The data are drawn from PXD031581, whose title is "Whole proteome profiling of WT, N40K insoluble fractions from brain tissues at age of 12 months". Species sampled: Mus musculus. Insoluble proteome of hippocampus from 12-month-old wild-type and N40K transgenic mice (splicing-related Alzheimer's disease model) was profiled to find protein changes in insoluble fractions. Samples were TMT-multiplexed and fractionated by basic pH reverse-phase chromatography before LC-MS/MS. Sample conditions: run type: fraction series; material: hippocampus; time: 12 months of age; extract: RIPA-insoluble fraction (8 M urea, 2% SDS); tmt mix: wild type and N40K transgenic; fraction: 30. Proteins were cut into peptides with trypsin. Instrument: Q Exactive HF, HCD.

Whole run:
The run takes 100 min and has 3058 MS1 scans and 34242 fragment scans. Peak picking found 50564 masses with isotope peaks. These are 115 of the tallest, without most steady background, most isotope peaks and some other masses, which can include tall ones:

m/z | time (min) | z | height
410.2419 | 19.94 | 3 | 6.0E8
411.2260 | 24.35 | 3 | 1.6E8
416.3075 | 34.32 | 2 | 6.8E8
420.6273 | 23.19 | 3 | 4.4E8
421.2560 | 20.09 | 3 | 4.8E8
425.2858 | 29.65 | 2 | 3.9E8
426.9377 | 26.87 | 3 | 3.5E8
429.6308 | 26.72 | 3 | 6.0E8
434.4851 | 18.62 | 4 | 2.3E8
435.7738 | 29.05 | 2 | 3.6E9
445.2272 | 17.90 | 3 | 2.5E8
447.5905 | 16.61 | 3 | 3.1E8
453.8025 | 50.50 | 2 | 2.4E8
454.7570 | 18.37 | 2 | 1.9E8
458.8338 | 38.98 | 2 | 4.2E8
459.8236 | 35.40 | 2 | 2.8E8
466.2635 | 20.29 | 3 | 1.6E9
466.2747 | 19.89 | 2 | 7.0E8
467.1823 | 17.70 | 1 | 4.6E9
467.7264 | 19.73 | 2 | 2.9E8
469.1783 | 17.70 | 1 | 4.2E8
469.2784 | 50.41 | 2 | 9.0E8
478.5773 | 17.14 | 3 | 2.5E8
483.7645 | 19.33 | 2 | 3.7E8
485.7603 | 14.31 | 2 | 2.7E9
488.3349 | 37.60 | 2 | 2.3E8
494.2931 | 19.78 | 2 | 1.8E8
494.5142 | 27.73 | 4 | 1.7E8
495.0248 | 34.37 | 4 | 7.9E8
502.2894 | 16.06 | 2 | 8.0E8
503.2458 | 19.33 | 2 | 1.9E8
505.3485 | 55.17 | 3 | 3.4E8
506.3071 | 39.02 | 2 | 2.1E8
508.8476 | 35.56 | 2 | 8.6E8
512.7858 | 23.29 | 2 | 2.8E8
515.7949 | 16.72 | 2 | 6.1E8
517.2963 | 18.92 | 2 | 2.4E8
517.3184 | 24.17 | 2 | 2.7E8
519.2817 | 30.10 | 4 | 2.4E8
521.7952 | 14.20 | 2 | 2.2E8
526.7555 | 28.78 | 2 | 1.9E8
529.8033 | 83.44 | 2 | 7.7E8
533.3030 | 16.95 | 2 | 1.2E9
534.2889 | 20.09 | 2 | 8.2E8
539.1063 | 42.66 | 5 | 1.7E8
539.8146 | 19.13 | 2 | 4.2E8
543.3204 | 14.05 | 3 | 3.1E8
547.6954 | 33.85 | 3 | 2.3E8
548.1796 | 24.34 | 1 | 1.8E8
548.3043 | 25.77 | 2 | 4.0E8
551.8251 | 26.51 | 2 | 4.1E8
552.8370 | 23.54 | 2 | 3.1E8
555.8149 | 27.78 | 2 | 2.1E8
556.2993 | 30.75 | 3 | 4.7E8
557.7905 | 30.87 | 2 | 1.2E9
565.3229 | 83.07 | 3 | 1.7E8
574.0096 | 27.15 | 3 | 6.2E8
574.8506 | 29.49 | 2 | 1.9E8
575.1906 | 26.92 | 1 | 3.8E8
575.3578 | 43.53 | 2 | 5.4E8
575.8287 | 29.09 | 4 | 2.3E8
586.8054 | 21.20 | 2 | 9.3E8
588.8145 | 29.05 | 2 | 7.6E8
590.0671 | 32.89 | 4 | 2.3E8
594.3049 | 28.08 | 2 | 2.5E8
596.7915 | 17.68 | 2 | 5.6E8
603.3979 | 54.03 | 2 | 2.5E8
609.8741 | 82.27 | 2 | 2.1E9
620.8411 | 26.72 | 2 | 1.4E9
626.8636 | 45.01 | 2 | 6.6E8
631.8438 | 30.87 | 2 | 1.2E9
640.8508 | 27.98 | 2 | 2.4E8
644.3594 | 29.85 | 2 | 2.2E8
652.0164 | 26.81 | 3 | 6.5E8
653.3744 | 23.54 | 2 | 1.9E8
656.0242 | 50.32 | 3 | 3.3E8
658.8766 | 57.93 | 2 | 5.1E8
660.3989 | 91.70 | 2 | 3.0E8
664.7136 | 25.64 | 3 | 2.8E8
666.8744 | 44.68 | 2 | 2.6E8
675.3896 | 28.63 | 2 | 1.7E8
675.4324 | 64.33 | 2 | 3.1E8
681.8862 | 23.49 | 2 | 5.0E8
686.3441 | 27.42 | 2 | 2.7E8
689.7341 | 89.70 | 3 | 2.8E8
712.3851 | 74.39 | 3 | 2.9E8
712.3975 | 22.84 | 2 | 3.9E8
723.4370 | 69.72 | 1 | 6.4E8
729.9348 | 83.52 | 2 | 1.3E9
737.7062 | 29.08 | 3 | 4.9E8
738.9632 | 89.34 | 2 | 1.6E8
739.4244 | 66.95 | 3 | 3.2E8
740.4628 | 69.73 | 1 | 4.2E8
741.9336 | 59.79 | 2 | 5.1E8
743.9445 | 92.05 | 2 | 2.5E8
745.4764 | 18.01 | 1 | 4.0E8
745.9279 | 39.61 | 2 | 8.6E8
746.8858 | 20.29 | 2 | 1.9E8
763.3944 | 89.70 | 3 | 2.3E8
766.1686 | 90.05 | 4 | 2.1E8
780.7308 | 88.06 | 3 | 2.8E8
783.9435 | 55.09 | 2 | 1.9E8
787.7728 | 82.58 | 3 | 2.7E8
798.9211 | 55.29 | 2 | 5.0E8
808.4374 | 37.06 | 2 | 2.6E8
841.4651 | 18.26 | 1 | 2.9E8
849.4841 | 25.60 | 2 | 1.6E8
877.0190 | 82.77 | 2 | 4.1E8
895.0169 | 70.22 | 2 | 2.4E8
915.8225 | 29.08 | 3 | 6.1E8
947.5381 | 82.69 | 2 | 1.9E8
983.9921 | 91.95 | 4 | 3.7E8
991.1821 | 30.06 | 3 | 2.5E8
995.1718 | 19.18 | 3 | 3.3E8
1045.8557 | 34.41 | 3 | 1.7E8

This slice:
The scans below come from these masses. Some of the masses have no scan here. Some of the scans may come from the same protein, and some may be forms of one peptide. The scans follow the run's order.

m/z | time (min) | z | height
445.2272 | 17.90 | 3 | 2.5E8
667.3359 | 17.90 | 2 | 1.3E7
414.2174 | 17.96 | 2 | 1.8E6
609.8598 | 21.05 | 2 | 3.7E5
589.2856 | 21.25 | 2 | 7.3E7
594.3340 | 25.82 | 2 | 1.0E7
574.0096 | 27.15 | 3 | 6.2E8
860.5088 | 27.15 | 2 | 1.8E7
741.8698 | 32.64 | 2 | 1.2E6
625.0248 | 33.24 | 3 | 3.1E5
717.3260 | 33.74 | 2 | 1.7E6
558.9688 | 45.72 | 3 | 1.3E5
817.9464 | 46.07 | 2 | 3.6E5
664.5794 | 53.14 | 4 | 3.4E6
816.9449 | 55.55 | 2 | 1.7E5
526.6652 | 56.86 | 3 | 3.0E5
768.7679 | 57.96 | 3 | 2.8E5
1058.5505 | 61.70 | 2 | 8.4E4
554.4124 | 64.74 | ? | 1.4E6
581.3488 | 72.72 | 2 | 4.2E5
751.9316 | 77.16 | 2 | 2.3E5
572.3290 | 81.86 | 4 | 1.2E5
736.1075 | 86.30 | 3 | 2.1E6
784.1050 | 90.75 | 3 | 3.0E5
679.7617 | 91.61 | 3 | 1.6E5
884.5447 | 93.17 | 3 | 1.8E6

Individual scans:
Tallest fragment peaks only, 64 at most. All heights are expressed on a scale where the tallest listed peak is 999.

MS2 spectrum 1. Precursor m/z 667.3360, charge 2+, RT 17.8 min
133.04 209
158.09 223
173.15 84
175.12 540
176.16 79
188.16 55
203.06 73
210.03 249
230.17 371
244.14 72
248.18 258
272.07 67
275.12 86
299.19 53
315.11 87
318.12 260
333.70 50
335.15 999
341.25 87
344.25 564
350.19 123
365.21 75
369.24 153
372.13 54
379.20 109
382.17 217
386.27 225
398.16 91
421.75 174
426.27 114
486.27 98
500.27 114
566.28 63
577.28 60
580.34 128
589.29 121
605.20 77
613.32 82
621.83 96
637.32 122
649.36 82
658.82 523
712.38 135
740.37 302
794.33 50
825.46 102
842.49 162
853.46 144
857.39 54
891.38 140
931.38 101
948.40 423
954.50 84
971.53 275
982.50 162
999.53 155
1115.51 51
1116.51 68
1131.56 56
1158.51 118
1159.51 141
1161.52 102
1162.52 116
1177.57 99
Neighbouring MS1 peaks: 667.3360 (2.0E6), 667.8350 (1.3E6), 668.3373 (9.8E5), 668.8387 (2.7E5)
Peptide: [+229.1629]-RGPGC[+57.0215]LEC[+57.0215]R
Probability correct: 99%
From: IQ motif and SEC7 domain-containing protein 2 (Iqsec2, Q5DU25)
Ions assigned: 175.12 y1, 335.15 y2, 577.28 y4, 794.33 y6, 891.38 y7, 948.40 y8, 386.27 b1, 299.19 b4^2, 379.20 b5^2, 999.53 b7, 500.27 b7^2, 158.09 y1-17, 318.12 y2-17, 931.38 y8-17, 426.27 b2-17, 580.34 b4-17, 740.37 b5-17, 853.46 b6-17, 982.50 b7-17, 971.53 a7, 658.82 prec-17^2, 315.11 int. PGC[+57.0215], 372.13 int. GPGC[+57.0215], 133.04 C(cam) immonium, 230.17 tag ion

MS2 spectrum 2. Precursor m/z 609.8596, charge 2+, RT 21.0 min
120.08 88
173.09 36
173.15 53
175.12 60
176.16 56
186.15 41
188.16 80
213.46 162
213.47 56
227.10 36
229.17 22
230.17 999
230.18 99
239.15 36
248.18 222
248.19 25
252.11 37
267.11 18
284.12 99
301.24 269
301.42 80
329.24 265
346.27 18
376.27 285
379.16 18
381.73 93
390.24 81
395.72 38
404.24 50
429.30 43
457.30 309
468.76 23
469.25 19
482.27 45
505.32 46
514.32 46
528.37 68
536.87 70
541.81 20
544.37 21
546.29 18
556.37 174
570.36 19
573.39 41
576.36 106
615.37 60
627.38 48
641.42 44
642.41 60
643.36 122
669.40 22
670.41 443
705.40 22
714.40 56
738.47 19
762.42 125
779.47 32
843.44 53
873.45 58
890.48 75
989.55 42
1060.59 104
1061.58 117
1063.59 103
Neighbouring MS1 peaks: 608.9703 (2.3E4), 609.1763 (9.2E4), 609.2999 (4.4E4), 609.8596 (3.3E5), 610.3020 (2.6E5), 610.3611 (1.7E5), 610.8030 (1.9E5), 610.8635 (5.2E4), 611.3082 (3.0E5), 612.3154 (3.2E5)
Peptide: [+229.1629]-VQGEAQ[+0.9840]K[+229.1629]
Probability correct: 99%
From: IQ motif and SEC7 domain-containing protein 2 (Iqsec2, Q5DU25) (or a close relative)
Ions assigned: 376.27 y1, 505.32 y2, 576.36 y3, 705.40 y4, 762.42 y5, 890.48 y6, 329.24 b1, 457.30 b2, 514.32 b3, 643.36 b4, 714.40 b5, 843.44 b6, 873.45 y6-17, 301.24 a1, 429.30 a2, 615.37 a4, 230.17 tag ion

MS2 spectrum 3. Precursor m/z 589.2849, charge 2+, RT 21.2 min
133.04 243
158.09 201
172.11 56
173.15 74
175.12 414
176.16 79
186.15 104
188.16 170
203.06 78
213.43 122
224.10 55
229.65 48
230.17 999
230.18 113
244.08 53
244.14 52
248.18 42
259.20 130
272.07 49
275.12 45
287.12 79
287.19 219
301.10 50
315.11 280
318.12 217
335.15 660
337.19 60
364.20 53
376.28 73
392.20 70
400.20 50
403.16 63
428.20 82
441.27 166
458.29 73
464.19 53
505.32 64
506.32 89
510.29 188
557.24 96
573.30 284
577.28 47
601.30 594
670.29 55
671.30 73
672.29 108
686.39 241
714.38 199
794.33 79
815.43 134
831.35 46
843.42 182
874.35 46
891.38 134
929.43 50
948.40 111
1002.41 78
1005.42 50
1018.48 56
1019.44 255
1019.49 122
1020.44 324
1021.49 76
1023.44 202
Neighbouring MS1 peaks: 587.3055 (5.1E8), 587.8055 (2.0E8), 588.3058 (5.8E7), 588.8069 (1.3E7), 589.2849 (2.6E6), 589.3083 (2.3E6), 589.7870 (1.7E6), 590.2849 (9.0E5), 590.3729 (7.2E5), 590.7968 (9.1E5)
Against scan 1, the neutral mass is about 156.10 Da lighter. Shared peaks include that scan's y1, y2, y4, y6 and y7. Shifted by that mass: that scan's b7 to 843.42 (b6 here).
Peptide: [+229.1629]-GPGC[+57.0215]LEC[+57.0215]R
Probability correct: 99%
From: IQ motif and SEC7 domain-containing protein 2 (Iqsec2, Q5DU25)
Ions assigned: 175.12 y1, 335.15 y2, 464.19 y3, 577.28 y4, 794.33 y6, 891.38 y7, 287.19 b1, 441.27 b3, 601.30 b4, 714.38 b5, 843.42 b6, 158.09 y1-17, 318.12 y2-17, 874.35 y7-17, 259.20 a1, 573.30 a4, 686.39 a5, 815.43 a6, 315.11 int. PGC[+57.0215], 403.16 int. C[+57.0215]LE, 428.20 int. PGC[+57.0215]L, 557.24 int. PGC[+57.0215]LE, 133.04 C(cam) immonium, 230.17 tag ion

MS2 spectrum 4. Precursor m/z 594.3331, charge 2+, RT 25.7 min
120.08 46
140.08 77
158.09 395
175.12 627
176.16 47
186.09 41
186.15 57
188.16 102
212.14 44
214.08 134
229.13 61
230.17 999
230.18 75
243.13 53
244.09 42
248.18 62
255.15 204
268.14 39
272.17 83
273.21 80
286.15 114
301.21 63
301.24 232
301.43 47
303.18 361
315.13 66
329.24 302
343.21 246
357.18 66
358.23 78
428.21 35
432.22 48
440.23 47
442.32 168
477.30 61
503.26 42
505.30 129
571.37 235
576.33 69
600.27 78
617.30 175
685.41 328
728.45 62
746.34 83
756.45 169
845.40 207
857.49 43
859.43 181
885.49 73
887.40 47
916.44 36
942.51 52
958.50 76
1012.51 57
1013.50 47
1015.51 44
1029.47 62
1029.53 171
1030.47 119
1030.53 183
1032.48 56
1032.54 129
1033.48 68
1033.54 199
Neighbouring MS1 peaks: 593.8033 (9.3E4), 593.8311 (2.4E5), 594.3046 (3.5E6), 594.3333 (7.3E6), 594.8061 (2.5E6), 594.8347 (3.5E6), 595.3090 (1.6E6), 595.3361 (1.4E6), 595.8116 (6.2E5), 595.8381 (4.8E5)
Peptide: [+229.1629]-VLENAEGAR
Probability correct: 99%
From: Stress-70 protein, mitochondrial (Hspa9, P38647)
Ions assigned: 175.12 y1, 303.18 y3, 432.22 y4, 503.26 y5, 617.30 y6, 746.34 y7, 859.43 y8, 329.24 b1, 442.32 b2, 571.37 b3, 685.41 b4, 756.45 b5, 885.49 b6, 942.51 b7, 158.09 y1-17, 229.13 y2-17, 286.15 y3-17, 600.27 y6-17, 301.24 a1, 728.45 a5, 857.49 a6, 186.09 int. NA, 243.13 int. LE, 244.09 int. EN, 315.13 int. ENA, 357.18 int. LEN, 428.21 int. LENA, 230.17 tag ion

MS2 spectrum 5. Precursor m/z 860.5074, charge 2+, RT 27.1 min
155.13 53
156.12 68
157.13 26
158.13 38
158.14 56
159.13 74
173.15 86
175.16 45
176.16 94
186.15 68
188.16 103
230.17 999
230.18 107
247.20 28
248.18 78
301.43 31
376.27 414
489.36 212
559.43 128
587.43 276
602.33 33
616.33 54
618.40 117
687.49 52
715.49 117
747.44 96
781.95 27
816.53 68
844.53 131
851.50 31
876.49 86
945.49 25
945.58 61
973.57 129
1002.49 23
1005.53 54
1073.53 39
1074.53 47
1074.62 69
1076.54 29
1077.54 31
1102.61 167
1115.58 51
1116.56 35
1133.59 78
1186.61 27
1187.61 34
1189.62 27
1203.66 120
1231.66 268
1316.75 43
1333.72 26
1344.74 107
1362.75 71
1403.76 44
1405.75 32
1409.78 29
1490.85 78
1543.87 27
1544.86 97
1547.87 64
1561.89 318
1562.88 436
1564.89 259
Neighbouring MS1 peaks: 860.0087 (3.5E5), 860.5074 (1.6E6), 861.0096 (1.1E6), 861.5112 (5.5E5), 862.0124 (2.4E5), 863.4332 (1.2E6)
Peptide: [+229.1629]-K[+229.1629]QEEEEIK[+229.1629]
Probability correct: 99%
From: IQ motif and SEC7 domain-containing protein 2 (Iqsec2, Q5DU25)
Ions assigned: 376.27 y1, 489.36 y2, 618.40 y3, 747.44 y4, 876.49 y5, 1005.53 y6, 1133.59 y7, 587.43 b1, 715.49 b2, 844.53 b3, 973.57 b4, 1102.61 b5, 1231.66 b6, 616.33 b6^2, 1344.74 b7, 1115.58 y7-18, 1116.56 y7-17, 559.43 a1, 687.49 a2, 816.53 a3, 945.58 a4, 1074.62 a5, 1203.66 a6, 1316.75 a7, 851.50 prec-18^2, 230.17 tag ion

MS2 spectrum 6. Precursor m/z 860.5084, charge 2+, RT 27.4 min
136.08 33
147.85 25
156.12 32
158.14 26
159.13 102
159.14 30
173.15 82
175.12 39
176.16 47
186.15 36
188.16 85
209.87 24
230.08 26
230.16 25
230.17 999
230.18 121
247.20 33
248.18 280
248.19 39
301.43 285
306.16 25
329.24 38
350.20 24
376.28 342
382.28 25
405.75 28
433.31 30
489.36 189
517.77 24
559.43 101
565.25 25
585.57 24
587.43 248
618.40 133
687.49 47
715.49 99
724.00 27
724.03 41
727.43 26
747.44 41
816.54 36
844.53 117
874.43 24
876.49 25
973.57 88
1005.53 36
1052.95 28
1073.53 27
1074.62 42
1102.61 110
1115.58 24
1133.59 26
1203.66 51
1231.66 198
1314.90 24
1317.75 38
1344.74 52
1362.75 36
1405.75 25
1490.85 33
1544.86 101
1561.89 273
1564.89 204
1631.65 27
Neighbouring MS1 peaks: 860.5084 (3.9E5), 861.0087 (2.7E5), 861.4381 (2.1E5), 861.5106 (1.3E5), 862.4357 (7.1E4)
The same precursor as scan 5 and at about the same time. The peaks in common include that scan's b7, y1, y2, y3, y4, y5, y6 and y7.
Peptide: [+229.1629]-K[+229.1629]QEEEEIK[+229.1629]
Probability correct: 99%
From: IQ motif and SEC7 domain-containing protein 2 (Iqsec2, Q5DU25)
Ions assigned: 376.28 y1, 489.36 y2, 618.40 y3, 747.44 y4, 876.49 y5, 1005.53 y6, 1133.59 y7, 587.43 b1, 715.49 b2, 844.53 b3, 973.57 b4, 1102.61 b5, 1231.66 b6, 1344.74 b7, 1115.58 y7-18, 559.43 a1, 687.49 a2, 816.54 a3, 1074.62 a5, 1203.66 a6, 230.17 tag ion

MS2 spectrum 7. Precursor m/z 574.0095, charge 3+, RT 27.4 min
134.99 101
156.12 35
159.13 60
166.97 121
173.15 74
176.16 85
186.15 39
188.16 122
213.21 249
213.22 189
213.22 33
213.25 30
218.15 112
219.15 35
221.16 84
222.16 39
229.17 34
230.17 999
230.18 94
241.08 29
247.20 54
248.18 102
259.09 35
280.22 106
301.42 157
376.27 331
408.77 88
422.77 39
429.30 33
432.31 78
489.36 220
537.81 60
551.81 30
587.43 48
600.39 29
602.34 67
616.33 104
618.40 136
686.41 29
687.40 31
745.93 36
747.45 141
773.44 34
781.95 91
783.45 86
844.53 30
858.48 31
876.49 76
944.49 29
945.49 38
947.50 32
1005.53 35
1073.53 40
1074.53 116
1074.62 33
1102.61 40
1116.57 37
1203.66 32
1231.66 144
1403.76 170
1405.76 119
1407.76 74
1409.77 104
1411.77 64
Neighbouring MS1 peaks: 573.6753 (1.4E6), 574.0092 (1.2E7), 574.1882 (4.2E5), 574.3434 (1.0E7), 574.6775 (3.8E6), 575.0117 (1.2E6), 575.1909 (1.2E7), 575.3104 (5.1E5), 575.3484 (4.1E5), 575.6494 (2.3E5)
The same neutral mass as scan 6, at another charge and at about the same time. The peaks in common include scan 6's b5, b6, y1, y2, y3, y4, y5 and y6.
Peptide: [+229.1629]-K[+229.1629]QEEEEIK[+229.1629]
Probability correct: 99%
From: IQ motif and SEC7 domain-containing protein 2 (Iqsec2, Q5DU25)
Ions assigned: 376.27 y1, 489.36 y2, 618.40 y3, 747.45 y4, 876.49 y5, 1005.53 y6, 587.43 b1, 844.53 b3, 422.77 b3^2, 1102.61 b5, 551.81 b5^2, 1231.66 b6, 616.33 b6^2, 600.39 y3-18, 858.48 y5-18, 1116.57 y7-17, 1074.62 a5, 1203.66 a6, 230.17 tag ion

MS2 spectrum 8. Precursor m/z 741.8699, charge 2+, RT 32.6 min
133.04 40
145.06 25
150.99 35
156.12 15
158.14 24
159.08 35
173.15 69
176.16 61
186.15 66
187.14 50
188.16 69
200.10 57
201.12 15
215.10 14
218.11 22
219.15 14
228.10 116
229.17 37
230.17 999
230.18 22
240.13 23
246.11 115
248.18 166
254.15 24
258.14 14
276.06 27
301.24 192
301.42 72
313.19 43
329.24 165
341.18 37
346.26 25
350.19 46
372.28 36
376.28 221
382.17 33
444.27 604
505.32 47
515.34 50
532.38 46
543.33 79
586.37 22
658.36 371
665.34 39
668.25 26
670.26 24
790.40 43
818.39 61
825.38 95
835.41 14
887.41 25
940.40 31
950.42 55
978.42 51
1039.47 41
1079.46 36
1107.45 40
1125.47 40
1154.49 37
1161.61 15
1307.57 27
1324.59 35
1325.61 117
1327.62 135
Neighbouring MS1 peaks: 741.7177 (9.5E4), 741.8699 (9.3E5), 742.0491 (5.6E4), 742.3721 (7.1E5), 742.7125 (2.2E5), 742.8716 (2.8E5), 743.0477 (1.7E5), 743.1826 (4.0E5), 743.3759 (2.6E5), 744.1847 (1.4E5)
Peptide: [+229.1629]-VDVDC[+57.0215]C[+57.0215]EK[+229.1629]
Probability correct: 99%
From: Lymphocyte antigen 6H (Ly6h, Q9WUC3)
Ions assigned: 376.28 y1, 505.32 y2, 665.34 y3, 825.38 y4, 940.40 y5, 1039.47 y6, 329.24 b1, 444.27 b2, 543.33 b3, 658.36 b4, 818.39 b5, 978.42 b6, 1107.45 b7, 301.24 a1, 515.34 a3, 790.40 a5, 950.42 a6, 215.10 int. DV, 276.06 int. DC[+57.0215], 133.04 C(cam) immonium, 230.17 tag ion

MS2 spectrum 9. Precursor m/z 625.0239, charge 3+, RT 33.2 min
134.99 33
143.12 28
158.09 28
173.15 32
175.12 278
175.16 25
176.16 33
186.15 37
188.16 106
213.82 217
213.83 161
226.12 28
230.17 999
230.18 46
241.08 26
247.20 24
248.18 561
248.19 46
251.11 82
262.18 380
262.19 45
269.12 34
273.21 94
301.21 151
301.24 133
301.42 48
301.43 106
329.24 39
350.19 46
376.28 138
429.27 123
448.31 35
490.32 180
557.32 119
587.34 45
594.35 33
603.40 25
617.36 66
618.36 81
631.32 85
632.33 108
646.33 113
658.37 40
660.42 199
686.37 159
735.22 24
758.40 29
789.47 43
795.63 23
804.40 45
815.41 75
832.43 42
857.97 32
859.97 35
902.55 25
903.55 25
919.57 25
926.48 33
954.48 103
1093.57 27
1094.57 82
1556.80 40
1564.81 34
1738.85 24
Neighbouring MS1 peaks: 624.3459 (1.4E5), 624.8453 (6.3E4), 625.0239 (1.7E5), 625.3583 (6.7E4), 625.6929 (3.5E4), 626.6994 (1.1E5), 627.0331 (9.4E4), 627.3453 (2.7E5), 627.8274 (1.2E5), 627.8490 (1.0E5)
Peptide: [+229.1629]-AQQEERLEGINK[+229.1629]
Probability correct: 99%
From: Allograft inflammatory factor 1 (Aif1, O70200)
Ions assigned: 376.28 y1, 490.32 y2, 603.40 y3, 660.42 y4, 789.47 y5, 902.55 y6, 594.35 y8^2, 301.21 b1, 429.27 b2, 557.32 b3, 686.37 b4, 815.41 b5, 954.48 b6-17, 273.21 a1, 658.37 a4, 230.17 tag ion, 903.55 y6 isotope

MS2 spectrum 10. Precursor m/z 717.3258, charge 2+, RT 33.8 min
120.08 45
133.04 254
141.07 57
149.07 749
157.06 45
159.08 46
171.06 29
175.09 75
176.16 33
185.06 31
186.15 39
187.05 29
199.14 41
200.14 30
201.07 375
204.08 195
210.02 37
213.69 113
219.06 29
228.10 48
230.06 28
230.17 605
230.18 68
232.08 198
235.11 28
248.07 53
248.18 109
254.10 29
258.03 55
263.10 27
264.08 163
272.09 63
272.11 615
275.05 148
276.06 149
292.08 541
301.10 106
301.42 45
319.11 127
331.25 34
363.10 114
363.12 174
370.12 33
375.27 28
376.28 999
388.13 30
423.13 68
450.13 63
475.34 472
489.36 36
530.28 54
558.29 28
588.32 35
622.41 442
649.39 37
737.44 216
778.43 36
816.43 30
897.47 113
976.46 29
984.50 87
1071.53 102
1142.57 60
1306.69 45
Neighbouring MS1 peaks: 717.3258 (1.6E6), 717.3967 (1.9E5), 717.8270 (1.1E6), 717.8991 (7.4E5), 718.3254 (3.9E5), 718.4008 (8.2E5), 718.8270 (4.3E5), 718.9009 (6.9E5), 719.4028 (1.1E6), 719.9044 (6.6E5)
Peptide: MC[+57.0215]ASSC[+57.0215]DFVK[+229.1629]
Probability correct: 99%
From: Lymphocyte antigen 6H (Ly6h, Q9WUC3)
Ions assigned: 376.28 y1, 475.34 y2, 622.41 y3, 737.44 y4, 897.47 y5, 984.50 y6, 1071.53 y7, 1142.57 y8, 292.08 b2, 363.12 b3, 264.08 a2, 301.10 int. C[+57.0215]AS-18, 319.11 int. C[+57.0215]AS, 363.10 int. SC[+57.0215]D, 423.13 int. C[+57.0215]DF, 450.13 int. SSC[+57.0215]D, 120.08 F immonium, 133.04 C(cam) immonium, 230.17 tag ion

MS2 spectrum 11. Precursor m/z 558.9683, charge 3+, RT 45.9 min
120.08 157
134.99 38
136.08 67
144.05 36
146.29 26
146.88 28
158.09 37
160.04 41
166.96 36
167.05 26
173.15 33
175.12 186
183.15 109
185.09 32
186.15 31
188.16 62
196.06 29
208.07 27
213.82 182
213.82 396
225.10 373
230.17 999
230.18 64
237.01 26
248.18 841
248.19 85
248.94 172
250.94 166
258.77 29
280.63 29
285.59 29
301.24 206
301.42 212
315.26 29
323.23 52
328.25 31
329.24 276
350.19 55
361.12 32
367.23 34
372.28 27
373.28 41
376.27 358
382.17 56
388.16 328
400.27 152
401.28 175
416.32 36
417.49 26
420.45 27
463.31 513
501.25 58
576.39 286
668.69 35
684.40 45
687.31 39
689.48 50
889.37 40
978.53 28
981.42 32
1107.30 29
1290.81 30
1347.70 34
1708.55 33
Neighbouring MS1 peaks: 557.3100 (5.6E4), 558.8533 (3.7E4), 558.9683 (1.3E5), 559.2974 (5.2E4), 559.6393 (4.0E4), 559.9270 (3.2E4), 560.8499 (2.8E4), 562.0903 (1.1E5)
Peptide: SHYLADSDPLISK[+229.1629]
Probability correct: 99%
From: Actin-binding LIM protein 3 (Ablim3, Q69ZX8)
Ions assigned: 376.27 y1, 463.31 y2, 576.39 y3, 689.48 y4, 225.10 b2, 388.16 b3, 501.25 b4, 687.31 b6, 889.37 b8, 136.08 Y immonium, 230.17 tag ion

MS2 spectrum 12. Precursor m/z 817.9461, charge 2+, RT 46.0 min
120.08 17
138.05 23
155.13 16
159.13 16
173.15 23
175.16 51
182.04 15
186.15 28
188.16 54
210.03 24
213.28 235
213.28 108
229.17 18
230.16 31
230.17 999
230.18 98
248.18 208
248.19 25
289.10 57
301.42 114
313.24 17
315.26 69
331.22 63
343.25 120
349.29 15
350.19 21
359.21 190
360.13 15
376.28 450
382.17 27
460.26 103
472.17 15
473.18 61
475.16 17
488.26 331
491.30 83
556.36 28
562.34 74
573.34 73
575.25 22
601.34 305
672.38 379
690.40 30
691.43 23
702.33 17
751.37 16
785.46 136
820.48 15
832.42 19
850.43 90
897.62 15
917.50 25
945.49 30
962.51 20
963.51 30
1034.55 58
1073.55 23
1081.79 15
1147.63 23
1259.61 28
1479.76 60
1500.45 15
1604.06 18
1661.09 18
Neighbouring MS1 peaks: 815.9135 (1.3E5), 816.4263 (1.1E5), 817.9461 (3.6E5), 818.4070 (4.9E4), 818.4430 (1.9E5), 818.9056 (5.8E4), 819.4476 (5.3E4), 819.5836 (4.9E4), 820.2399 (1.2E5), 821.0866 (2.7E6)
Peptide: [+229.1629]-EELALC[+57.0215]QADK[+229.1629]
Probability correct: 99%
From: Centlein (Cntln, A2AM05)
Ions assigned: 376.28 y1, 491.30 y2, 562.34 y3, 690.40 y4, 850.43 y5, 963.51 y6, 1034.55 y7, 1147.63 y8, 359.21 b1, 488.26 b2, 601.34 b3, 672.38 b4, 785.46 b5, 945.49 b6, 1073.55 b7, 1259.61 b9, 832.42 y5-18, 331.22 a1, 460.26 a2, 573.34 a3, 917.50 a6, 289.10 int. C[+57.0215]Q, 360.13 int. C[+57.0215]QA, 475.16 int. C[+57.0215]QAD, 230.17 tag ion

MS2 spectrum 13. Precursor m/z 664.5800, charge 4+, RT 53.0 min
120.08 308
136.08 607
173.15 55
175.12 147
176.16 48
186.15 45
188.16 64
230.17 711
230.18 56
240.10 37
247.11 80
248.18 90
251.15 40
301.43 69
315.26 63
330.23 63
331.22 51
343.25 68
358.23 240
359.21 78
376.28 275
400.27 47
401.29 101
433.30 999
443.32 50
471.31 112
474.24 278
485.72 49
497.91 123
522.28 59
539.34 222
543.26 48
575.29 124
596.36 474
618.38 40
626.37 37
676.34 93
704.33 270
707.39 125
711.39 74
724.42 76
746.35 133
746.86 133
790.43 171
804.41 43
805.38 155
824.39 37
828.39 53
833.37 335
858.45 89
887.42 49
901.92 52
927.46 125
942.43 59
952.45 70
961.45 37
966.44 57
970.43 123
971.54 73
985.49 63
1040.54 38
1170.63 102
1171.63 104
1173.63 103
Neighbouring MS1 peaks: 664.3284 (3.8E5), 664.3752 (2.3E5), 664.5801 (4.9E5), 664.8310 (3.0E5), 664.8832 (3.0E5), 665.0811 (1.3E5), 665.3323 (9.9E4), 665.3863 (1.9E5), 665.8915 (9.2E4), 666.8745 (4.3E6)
Peptide: [+229.1629]-EDTEEHHLRDYFEQYGK[+229.1629] via the M+1 peak
Probability correct: 90%
From: Heterogeneous nuclear ribonucleoprotein A1 (Hnrnpa1, P49312)
Ions assigned: 376.28 y1, 433.30 y2, 596.36 y3, 724.42 y4, 359.21 b1, 474.24 b2, 575.29 b3, 704.33 b4, 833.37 b5, 970.43 b6, 485.72 b6^2, 746.35 b10^2, 497.91 b10^3, 707.39 y4-17, 331.22 a1, 676.34 a4, 805.38 a5, 942.43 a6, 251.15 int. HL, 522.28 int. HLRD, 120.08 F immonium, 136.08 Y immonium, 230.17 tag ion, 746.86 b10^2 isotope

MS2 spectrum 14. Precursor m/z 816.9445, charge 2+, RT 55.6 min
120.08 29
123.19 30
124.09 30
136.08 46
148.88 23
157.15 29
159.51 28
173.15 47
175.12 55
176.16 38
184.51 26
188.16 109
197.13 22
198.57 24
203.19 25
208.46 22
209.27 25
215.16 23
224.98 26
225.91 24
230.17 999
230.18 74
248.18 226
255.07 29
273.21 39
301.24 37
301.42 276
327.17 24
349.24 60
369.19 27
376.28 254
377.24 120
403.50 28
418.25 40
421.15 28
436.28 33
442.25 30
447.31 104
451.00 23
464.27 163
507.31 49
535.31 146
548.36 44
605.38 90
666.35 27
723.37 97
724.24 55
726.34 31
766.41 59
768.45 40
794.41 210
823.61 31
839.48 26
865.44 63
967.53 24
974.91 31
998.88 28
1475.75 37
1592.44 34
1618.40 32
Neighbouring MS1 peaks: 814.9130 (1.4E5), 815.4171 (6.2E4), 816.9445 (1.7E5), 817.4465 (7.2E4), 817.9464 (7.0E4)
Peptide: [+229.1629]-FSAMGAAYGTAK[+229.1629]
Probability correct: 99%
From: V-type proton ATPase 16 kDa proteolipid subunit c (Atp6v0c, P63082)
Ions assigned: 376.28 y1, 447.31 y2, 548.36 y3, 605.38 y4, 768.45 y5, 839.48 y6, 967.53 y8, 377.24 b1, 464.27 b2, 535.31 b3, 666.35 b4, 723.37 b5, 794.41 b6, 865.44 b7, 349.24 a1, 436.28 a2, 507.31 a3, 766.41 a6, 120.08 F immonium, 136.08 Y immonium, 230.17 tag ion

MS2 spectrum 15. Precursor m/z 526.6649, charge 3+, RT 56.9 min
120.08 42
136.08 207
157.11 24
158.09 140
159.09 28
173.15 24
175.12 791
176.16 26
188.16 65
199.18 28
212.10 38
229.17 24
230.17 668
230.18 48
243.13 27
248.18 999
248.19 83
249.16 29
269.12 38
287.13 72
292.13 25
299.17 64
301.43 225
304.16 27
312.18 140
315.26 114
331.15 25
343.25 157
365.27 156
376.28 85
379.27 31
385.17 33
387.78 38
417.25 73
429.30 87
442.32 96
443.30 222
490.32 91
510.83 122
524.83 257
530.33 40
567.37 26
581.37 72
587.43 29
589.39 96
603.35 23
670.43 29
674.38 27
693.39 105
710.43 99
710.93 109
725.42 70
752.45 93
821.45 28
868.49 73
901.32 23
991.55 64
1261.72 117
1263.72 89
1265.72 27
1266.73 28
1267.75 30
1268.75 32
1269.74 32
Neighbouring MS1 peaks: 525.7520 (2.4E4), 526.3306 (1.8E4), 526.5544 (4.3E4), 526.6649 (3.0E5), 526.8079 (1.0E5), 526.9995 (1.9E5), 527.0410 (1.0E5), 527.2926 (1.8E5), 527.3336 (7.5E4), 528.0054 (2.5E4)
Peptide: [+229.1629]-K[+229.1629]GIQYLIER
Probability correct: 99%
From: IQ motif and SEC7 domain-containing protein 2 (Iqsec2, Q5DU25) (or a close relative)
Ions assigned: 175.12 y1, 304.16 y2, 417.25 y3, 530.33 y4, 693.39 y5, 821.45 y6, 991.55 y8, 587.43 b1, 379.27 b3^2, 443.30 b4^2, 524.83 b5^2, 581.37 b6^2, 157.11 y1-18, 158.09 y1-17, 287.13 y2-17, 299.17 int. GIQ, 136.08 Y immonium, 230.17 tag ion

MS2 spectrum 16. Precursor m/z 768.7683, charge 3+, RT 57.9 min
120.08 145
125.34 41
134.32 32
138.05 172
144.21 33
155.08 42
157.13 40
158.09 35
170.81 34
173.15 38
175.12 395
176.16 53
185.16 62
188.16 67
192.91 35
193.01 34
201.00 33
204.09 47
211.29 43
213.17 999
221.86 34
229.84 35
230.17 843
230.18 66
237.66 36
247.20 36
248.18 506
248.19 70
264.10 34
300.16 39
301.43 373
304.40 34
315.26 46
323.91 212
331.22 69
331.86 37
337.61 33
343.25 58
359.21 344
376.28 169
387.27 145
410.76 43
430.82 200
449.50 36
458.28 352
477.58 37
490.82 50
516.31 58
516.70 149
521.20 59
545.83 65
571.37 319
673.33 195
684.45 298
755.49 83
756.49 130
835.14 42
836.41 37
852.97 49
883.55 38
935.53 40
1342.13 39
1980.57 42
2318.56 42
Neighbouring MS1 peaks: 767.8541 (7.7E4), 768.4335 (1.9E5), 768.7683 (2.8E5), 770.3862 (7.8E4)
Peptide: [+229.1629]-EVILAQESDSK[+229.1629]EEVIR via the M+1 peak
Probability correct: 99%
From: TBC1 domain family member 23 (Tbc1d23, Q8K0F1)
Ions assigned: 175.12 y1, 387.27 y3, 516.31 y4, 359.21 b1, 458.28 b2, 571.37 b3, 684.45 b4, 755.49 b5, 883.55 b6, 158.09 y1-17, 331.22 a1, 230.17 tag ion, 756.49 b5 isotope

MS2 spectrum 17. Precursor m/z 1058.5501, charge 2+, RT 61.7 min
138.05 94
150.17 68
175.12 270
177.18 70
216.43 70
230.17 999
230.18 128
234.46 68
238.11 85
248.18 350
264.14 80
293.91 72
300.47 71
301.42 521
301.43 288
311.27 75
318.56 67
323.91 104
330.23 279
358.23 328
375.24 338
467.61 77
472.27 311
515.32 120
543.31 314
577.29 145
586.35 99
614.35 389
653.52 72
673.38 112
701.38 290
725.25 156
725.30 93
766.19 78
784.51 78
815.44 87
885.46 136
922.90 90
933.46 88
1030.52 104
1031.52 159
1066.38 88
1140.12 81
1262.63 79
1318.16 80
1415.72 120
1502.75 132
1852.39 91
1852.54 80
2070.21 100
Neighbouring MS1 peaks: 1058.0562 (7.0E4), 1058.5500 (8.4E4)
Peptide: [+229.1629]-QNAASPSLSPGGLESDLSR via the M+1 peak
Probability correct: 99%
From: Rho GTPase-activating protein 27 (Arhgap27, A2AB59)
Ions assigned: 175.12 y1, 375.24 y3, 577.29 y5, 933.46 y9, 1030.52 y10, 358.23 b1, 472.27 b2, 543.31 b3, 614.35 b4, 701.38 b5, 885.46 b7, 330.23 a1, 515.32 a3, 586.35 a4, 673.38 a5, 230.17 tag ion, 1031.52 y10 isotope

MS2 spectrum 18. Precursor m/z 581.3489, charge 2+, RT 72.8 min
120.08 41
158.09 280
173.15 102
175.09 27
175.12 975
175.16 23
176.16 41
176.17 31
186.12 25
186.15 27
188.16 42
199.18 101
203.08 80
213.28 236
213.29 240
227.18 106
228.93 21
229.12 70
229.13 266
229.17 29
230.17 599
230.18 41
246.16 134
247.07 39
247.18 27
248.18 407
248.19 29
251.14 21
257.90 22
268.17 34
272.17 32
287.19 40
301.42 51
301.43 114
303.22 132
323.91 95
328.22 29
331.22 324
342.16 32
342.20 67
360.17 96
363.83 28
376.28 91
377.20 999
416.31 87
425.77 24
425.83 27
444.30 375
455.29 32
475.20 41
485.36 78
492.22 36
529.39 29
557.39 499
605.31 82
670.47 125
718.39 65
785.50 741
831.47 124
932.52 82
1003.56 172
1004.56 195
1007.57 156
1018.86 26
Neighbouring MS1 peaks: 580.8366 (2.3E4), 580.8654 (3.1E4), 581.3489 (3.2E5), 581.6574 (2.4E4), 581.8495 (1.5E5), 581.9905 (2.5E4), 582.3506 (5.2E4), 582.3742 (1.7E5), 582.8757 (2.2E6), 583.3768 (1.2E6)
Peptide: [+229.1629]-TLLLDMAR
Probability correct: 99%
From: Kinase non-catalytic C-lobe domain-containing protein 1 (Kndc1, Q0KK55)
Ions assigned: 175.12 y1, 246.16 y2, 377.20 y3, 492.22 y4, 605.31 y5, 718.39 y6, 831.47 y7, 331.22 b1, 444.30 b2, 557.39 b3, 670.47 b4, 785.50 b5, 158.09 y1-17, 229.13 y2-17, 360.17 y3-17, 475.20 y4-17, 303.22 a1, 416.31 a2, 529.39 a3, 175.09 int. MA-28, 199.18 int. LL-28, 203.08 int. MA, 227.18 int. LL, 229.12 int. LD, 247.07 int. DM, 342.20 int. LLD, 455.29 int. LLLD, 230.17 tag ion

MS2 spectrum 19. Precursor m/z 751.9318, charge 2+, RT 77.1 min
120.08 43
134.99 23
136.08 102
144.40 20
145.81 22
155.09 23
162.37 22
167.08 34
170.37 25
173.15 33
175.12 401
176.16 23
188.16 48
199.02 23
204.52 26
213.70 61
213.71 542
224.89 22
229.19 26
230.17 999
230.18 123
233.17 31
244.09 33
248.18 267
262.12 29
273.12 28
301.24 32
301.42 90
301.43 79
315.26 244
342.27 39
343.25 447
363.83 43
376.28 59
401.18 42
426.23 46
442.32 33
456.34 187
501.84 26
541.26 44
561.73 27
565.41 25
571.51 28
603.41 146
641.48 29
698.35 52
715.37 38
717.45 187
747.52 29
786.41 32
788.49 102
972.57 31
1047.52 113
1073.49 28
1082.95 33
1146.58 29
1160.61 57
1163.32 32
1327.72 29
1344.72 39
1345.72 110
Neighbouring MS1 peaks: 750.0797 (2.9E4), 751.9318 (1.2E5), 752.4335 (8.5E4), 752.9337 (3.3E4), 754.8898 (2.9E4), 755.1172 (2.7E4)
Peptide: [+229.1629]-IIFNAPSLQDR
Probability correct: 99%
From: IQ motif and SEC7 domain-containing protein 2 (Iqsec2, Q5DU25)
Ions assigned: 175.12 y1, 715.37 y6, 786.41 y7, 1047.52 y9, 1160.61 y10, 343.25 b1, 456.34 b2, 603.41 b3, 717.45 b4, 788.49 b5, 972.57 b7, 273.12 y2-17, 401.18 y3-17, 698.35 y6-17, 315.26 a1, 426.23 int. PSLQ, 541.26 int. PSLQD, 120.08 F immonium, 230.17 tag ion

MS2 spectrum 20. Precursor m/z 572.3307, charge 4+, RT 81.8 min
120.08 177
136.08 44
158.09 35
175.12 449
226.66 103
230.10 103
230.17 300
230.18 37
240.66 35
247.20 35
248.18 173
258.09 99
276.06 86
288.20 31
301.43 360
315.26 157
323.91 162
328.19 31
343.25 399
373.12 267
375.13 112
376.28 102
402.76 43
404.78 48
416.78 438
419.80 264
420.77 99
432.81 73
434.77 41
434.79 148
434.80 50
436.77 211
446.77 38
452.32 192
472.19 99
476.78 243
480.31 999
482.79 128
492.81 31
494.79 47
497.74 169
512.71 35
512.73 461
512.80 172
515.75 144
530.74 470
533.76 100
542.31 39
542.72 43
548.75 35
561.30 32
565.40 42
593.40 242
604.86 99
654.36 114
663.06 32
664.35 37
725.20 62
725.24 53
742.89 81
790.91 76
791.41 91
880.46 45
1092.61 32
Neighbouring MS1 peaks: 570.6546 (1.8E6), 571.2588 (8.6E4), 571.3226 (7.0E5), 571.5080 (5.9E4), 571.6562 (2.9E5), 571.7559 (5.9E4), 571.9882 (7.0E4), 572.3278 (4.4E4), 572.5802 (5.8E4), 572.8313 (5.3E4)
Peptide: [+229.1629]-LHLLPC[+57.0215]DVLVSRPAPVDR
Probability correct: 90%
From: Ribonuclease H2 subunit C (Rnaseh2c, Q9CQ18)
Ions assigned: 175.12 y1, 654.36 y6, 604.86 y11^2, 790.91 y14^2, 343.25 b1, 480.31 b2, 240.66 b2^2, 593.40 b3, 158.09 y1-17, 880.46 y8-17, 1092.61 y10-17, 315.26 a1, 452.32 a2, 565.40 a3, 328.19 int. DVL, 373.12 int. PC[+57.0215]D, 375.13 int. C[+57.0215]DV, 472.19 int. PC[+57.0215]DV, 230.17 tag ion, 791.41 y14^2 isotope

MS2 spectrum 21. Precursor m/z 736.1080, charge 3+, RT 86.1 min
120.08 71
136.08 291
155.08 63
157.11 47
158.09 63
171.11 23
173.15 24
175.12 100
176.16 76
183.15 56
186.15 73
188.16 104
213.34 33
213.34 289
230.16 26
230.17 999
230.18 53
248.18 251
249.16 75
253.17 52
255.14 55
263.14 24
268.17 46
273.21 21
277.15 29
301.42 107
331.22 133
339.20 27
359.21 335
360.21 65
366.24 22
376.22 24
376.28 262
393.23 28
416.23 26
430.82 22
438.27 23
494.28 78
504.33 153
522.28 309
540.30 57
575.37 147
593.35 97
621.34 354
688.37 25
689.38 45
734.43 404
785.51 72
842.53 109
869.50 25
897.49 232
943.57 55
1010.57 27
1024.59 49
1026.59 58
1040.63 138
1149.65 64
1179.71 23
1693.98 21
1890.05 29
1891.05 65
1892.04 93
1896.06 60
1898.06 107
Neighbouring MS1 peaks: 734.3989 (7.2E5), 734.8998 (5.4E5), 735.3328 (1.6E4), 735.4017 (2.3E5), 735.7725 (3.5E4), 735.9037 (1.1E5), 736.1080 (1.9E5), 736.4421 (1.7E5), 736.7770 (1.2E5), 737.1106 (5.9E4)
Peptide: [+229.1629]-EYVLYLRPTGPLAQK[+229.1629]
Probability correct: 99%
From: Ubiquitin-associated and SH3 domain-containing protein B (Ubash3b, Q8BGG7)
Ions assigned: 376.28 y1, 504.33 y2, 575.37 y3, 785.51 y5, 842.53 y6, 943.57 y7, 1040.63 y8, 359.21 b1, 522.28 b2, 621.34 b3, 734.43 b4, 897.49 b5, 1010.57 b6, 1179.71 y9-17, 1149.65 b7-17, 331.22 a1, 494.28 a2, 593.35 a3, 869.50 a5, 155.08 int. GP, 249.16 int. LY-28, 263.14 int. YV, 268.17 int. GPL, 277.15 int. LY, 339.20 int. GPLA, 376.22 int. YVL, 136.08 Y immonium, 230.17 tag ion

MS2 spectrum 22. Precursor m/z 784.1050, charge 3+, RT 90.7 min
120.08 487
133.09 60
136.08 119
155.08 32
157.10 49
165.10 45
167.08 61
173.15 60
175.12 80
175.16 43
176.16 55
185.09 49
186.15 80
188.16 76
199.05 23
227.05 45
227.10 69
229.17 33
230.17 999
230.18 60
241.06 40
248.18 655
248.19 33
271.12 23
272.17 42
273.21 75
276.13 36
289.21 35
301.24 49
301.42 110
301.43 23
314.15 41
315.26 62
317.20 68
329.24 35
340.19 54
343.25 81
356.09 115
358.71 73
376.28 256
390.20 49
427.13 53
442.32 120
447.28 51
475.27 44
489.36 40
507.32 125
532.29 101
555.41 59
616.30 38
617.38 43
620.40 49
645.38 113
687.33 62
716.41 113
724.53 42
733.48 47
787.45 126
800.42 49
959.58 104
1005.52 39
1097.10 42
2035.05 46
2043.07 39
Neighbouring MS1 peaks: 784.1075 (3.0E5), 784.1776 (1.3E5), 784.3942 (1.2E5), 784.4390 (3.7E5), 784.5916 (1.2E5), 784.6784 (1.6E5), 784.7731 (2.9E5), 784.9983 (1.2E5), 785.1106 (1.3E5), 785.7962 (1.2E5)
Peptide: [+229.1629]-SGTGIAAMSVMRPELIMK[+229.1629]
Probability correct: 99%
From: V-type proton ATPase 16 kDa proteolipid subunit c (Atp6v0c, P63082)
Ions assigned: 376.28 y1, 507.32 y2, 620.40 y3, 733.48 y4, 959.58 y6, 317.20 b1, 475.27 b3, 532.29 b4, 645.38 b5, 716.41 b6, 787.45 b7, 1005.52 b9, 800.42 b14-18^2, 289.21 a1, 447.28 a3, 617.38 a5, 340.19 int. PEL, 230.17 tag ion

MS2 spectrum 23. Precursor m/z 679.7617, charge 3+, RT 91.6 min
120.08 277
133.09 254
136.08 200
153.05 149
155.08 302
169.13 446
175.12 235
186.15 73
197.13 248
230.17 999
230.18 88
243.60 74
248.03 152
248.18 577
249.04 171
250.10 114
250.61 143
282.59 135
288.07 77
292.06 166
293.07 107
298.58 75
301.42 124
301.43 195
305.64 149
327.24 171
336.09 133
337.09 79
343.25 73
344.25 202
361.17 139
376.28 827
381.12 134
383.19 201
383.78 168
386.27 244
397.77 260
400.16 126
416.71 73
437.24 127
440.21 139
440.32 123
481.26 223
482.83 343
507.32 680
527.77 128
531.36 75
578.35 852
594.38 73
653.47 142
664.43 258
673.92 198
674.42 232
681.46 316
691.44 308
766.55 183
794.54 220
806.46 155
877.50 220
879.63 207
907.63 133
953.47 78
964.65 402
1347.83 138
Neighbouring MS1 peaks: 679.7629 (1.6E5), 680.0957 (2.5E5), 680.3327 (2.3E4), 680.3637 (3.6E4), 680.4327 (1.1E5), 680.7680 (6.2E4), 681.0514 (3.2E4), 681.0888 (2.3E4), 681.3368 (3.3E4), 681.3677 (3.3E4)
Peptide: [+229.1629]-RPVVILGPVADIAMK[+229.1629]
Probability correct: 99%
From: Tight junction protein 3 (Tjp3, Q921G9)
Ions assigned: 376.28 y1, 507.32 y2, 578.35 y3, 691.44 y4, 806.46 y5, 877.50 y6, 386.27 b1, 681.46 b4, 794.54 b5, 397.77 b5^2, 907.63 b6, 964.65 b7, 482.83 b7^2, 531.36 b8^2, 673.92 b11^2, 664.43 b4-17, 653.47 a4, 766.55 a5, 879.63 a6, 383.19 int. PVAD, 230.17 tag ion, 674.42 b11^2 isotope

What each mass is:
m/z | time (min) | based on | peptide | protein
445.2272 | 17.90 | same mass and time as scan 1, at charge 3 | [+229.1629]-RGPGC[+57.0215]LEC[+57.0215]R | Iqsec2
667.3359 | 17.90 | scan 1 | [+229.1629]-RGPGC[+57.0215]LEC[+57.0215]R | Iqsec2
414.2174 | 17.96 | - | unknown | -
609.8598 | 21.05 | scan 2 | [+229.1629]-VQGEAQ[+0.9840]K[+229.1629] | Iqsec2 (or a close relative)
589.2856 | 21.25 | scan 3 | [+229.1629]-GPGC[+57.0215]LEC[+57.0215]R | Iqsec2
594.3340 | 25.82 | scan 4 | [+229.1629]-VLENAEGAR | Hspa9
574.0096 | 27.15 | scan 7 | [+229.1629]-K[+229.1629]QEEEEIK[+229.1629] | Iqsec2
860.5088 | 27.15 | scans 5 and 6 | [+229.1629]-K[+229.1629]QEEEEIK[+229.1629] | Iqsec2
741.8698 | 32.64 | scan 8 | [+229.1629]-VDVDC[+57.0215]C[+57.0215]EK[+229.1629] | Ly6h
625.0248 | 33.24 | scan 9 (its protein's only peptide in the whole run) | [+229.1629]-AQQEERLEGINK[+229.1629] | Aif1 (rests on one peptide)
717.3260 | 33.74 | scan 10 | MC[+57.0215]ASSC[+57.0215]DFVK[+229.1629] | Ly6h
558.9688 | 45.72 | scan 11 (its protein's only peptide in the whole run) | SHYLADSDPLISK[+229.1629] | Ablim3 (rests on one peptide)
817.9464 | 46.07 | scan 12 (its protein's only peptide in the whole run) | [+229.1629]-EELALC[+57.0215]QADK[+229.1629] | Cntln (rests on one peptide)
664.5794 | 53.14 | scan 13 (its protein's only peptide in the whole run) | [+229.1629]-EDTEEHHLRDYFEQYGK[+229.1629] via the M+1 peak | Hnrnpa1 (rests on one peptide)
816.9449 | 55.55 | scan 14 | [+229.1629]-FSAMGAAYGTAK[+229.1629] | Atp6v0c
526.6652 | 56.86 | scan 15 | [+229.1629]-K[+229.1629]GIQYLIER | Iqsec2 (or a close relative)
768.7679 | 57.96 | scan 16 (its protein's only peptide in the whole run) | [+229.1629]-EVILAQESDSK[+229.1629]EEVIR via the M+1 peak | Tbc1d23 (rests on one peptide)
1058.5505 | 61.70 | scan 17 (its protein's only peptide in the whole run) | [+229.1629]-QNAASPSLSPGGLESDLSR via the M+1 peak | Arhgap27 (rests on one peptide)
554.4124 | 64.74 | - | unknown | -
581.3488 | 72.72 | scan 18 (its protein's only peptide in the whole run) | [+229.1629]-TLLLDMAR | Kndc1 (rests on one peptide)
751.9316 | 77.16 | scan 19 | [+229.1629]-IIFNAPSLQDR | Iqsec2
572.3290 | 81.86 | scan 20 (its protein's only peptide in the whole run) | [+229.1629]-LHLLPC[+57.0215]DVLVSRPAPVDR | Rnaseh2c (rests on one peptide)
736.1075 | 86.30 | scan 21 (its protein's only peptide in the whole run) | [+229.1629]-EYVLYLRPTGPLAQK[+229.1629] | Ubash3b (rests on one peptide)
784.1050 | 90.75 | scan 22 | [+229.1629]-SGTGIAAMSVMRPELIMK[+229.1629] | Atp6v0c
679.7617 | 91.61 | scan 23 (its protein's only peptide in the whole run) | [+229.1629]-RPVVILGPVADIAMK[+229.1629] | Tjp3 (rests on one peptide)
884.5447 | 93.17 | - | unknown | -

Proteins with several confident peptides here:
- Scans 1, 2, 3, 5, 6, 7, 15 and 19: 6 peptides of IQ motif and SEC7 domain-containing protein 2 (Iqsec2, Q5DU25). These scans cover residues 297-304, 564-572, 760-768, 836-842 and 1049-1059 of its 1478 residues. 2 of the peptides could also come from a close relative.
- Scans 8 and 10: 2 peptides of Lymphocyte antigen 6H (Ly6h, Q9WUC3). These scans cover residues 71-80 and 99-106 of its 139 residues.
- Scans 14 and 22: 2 peptides of V-type proton ATPase 16 kDa proteolipid subunit c (Atp6v0c, P63082). These scans cover residues 25-54 of its 155 residues.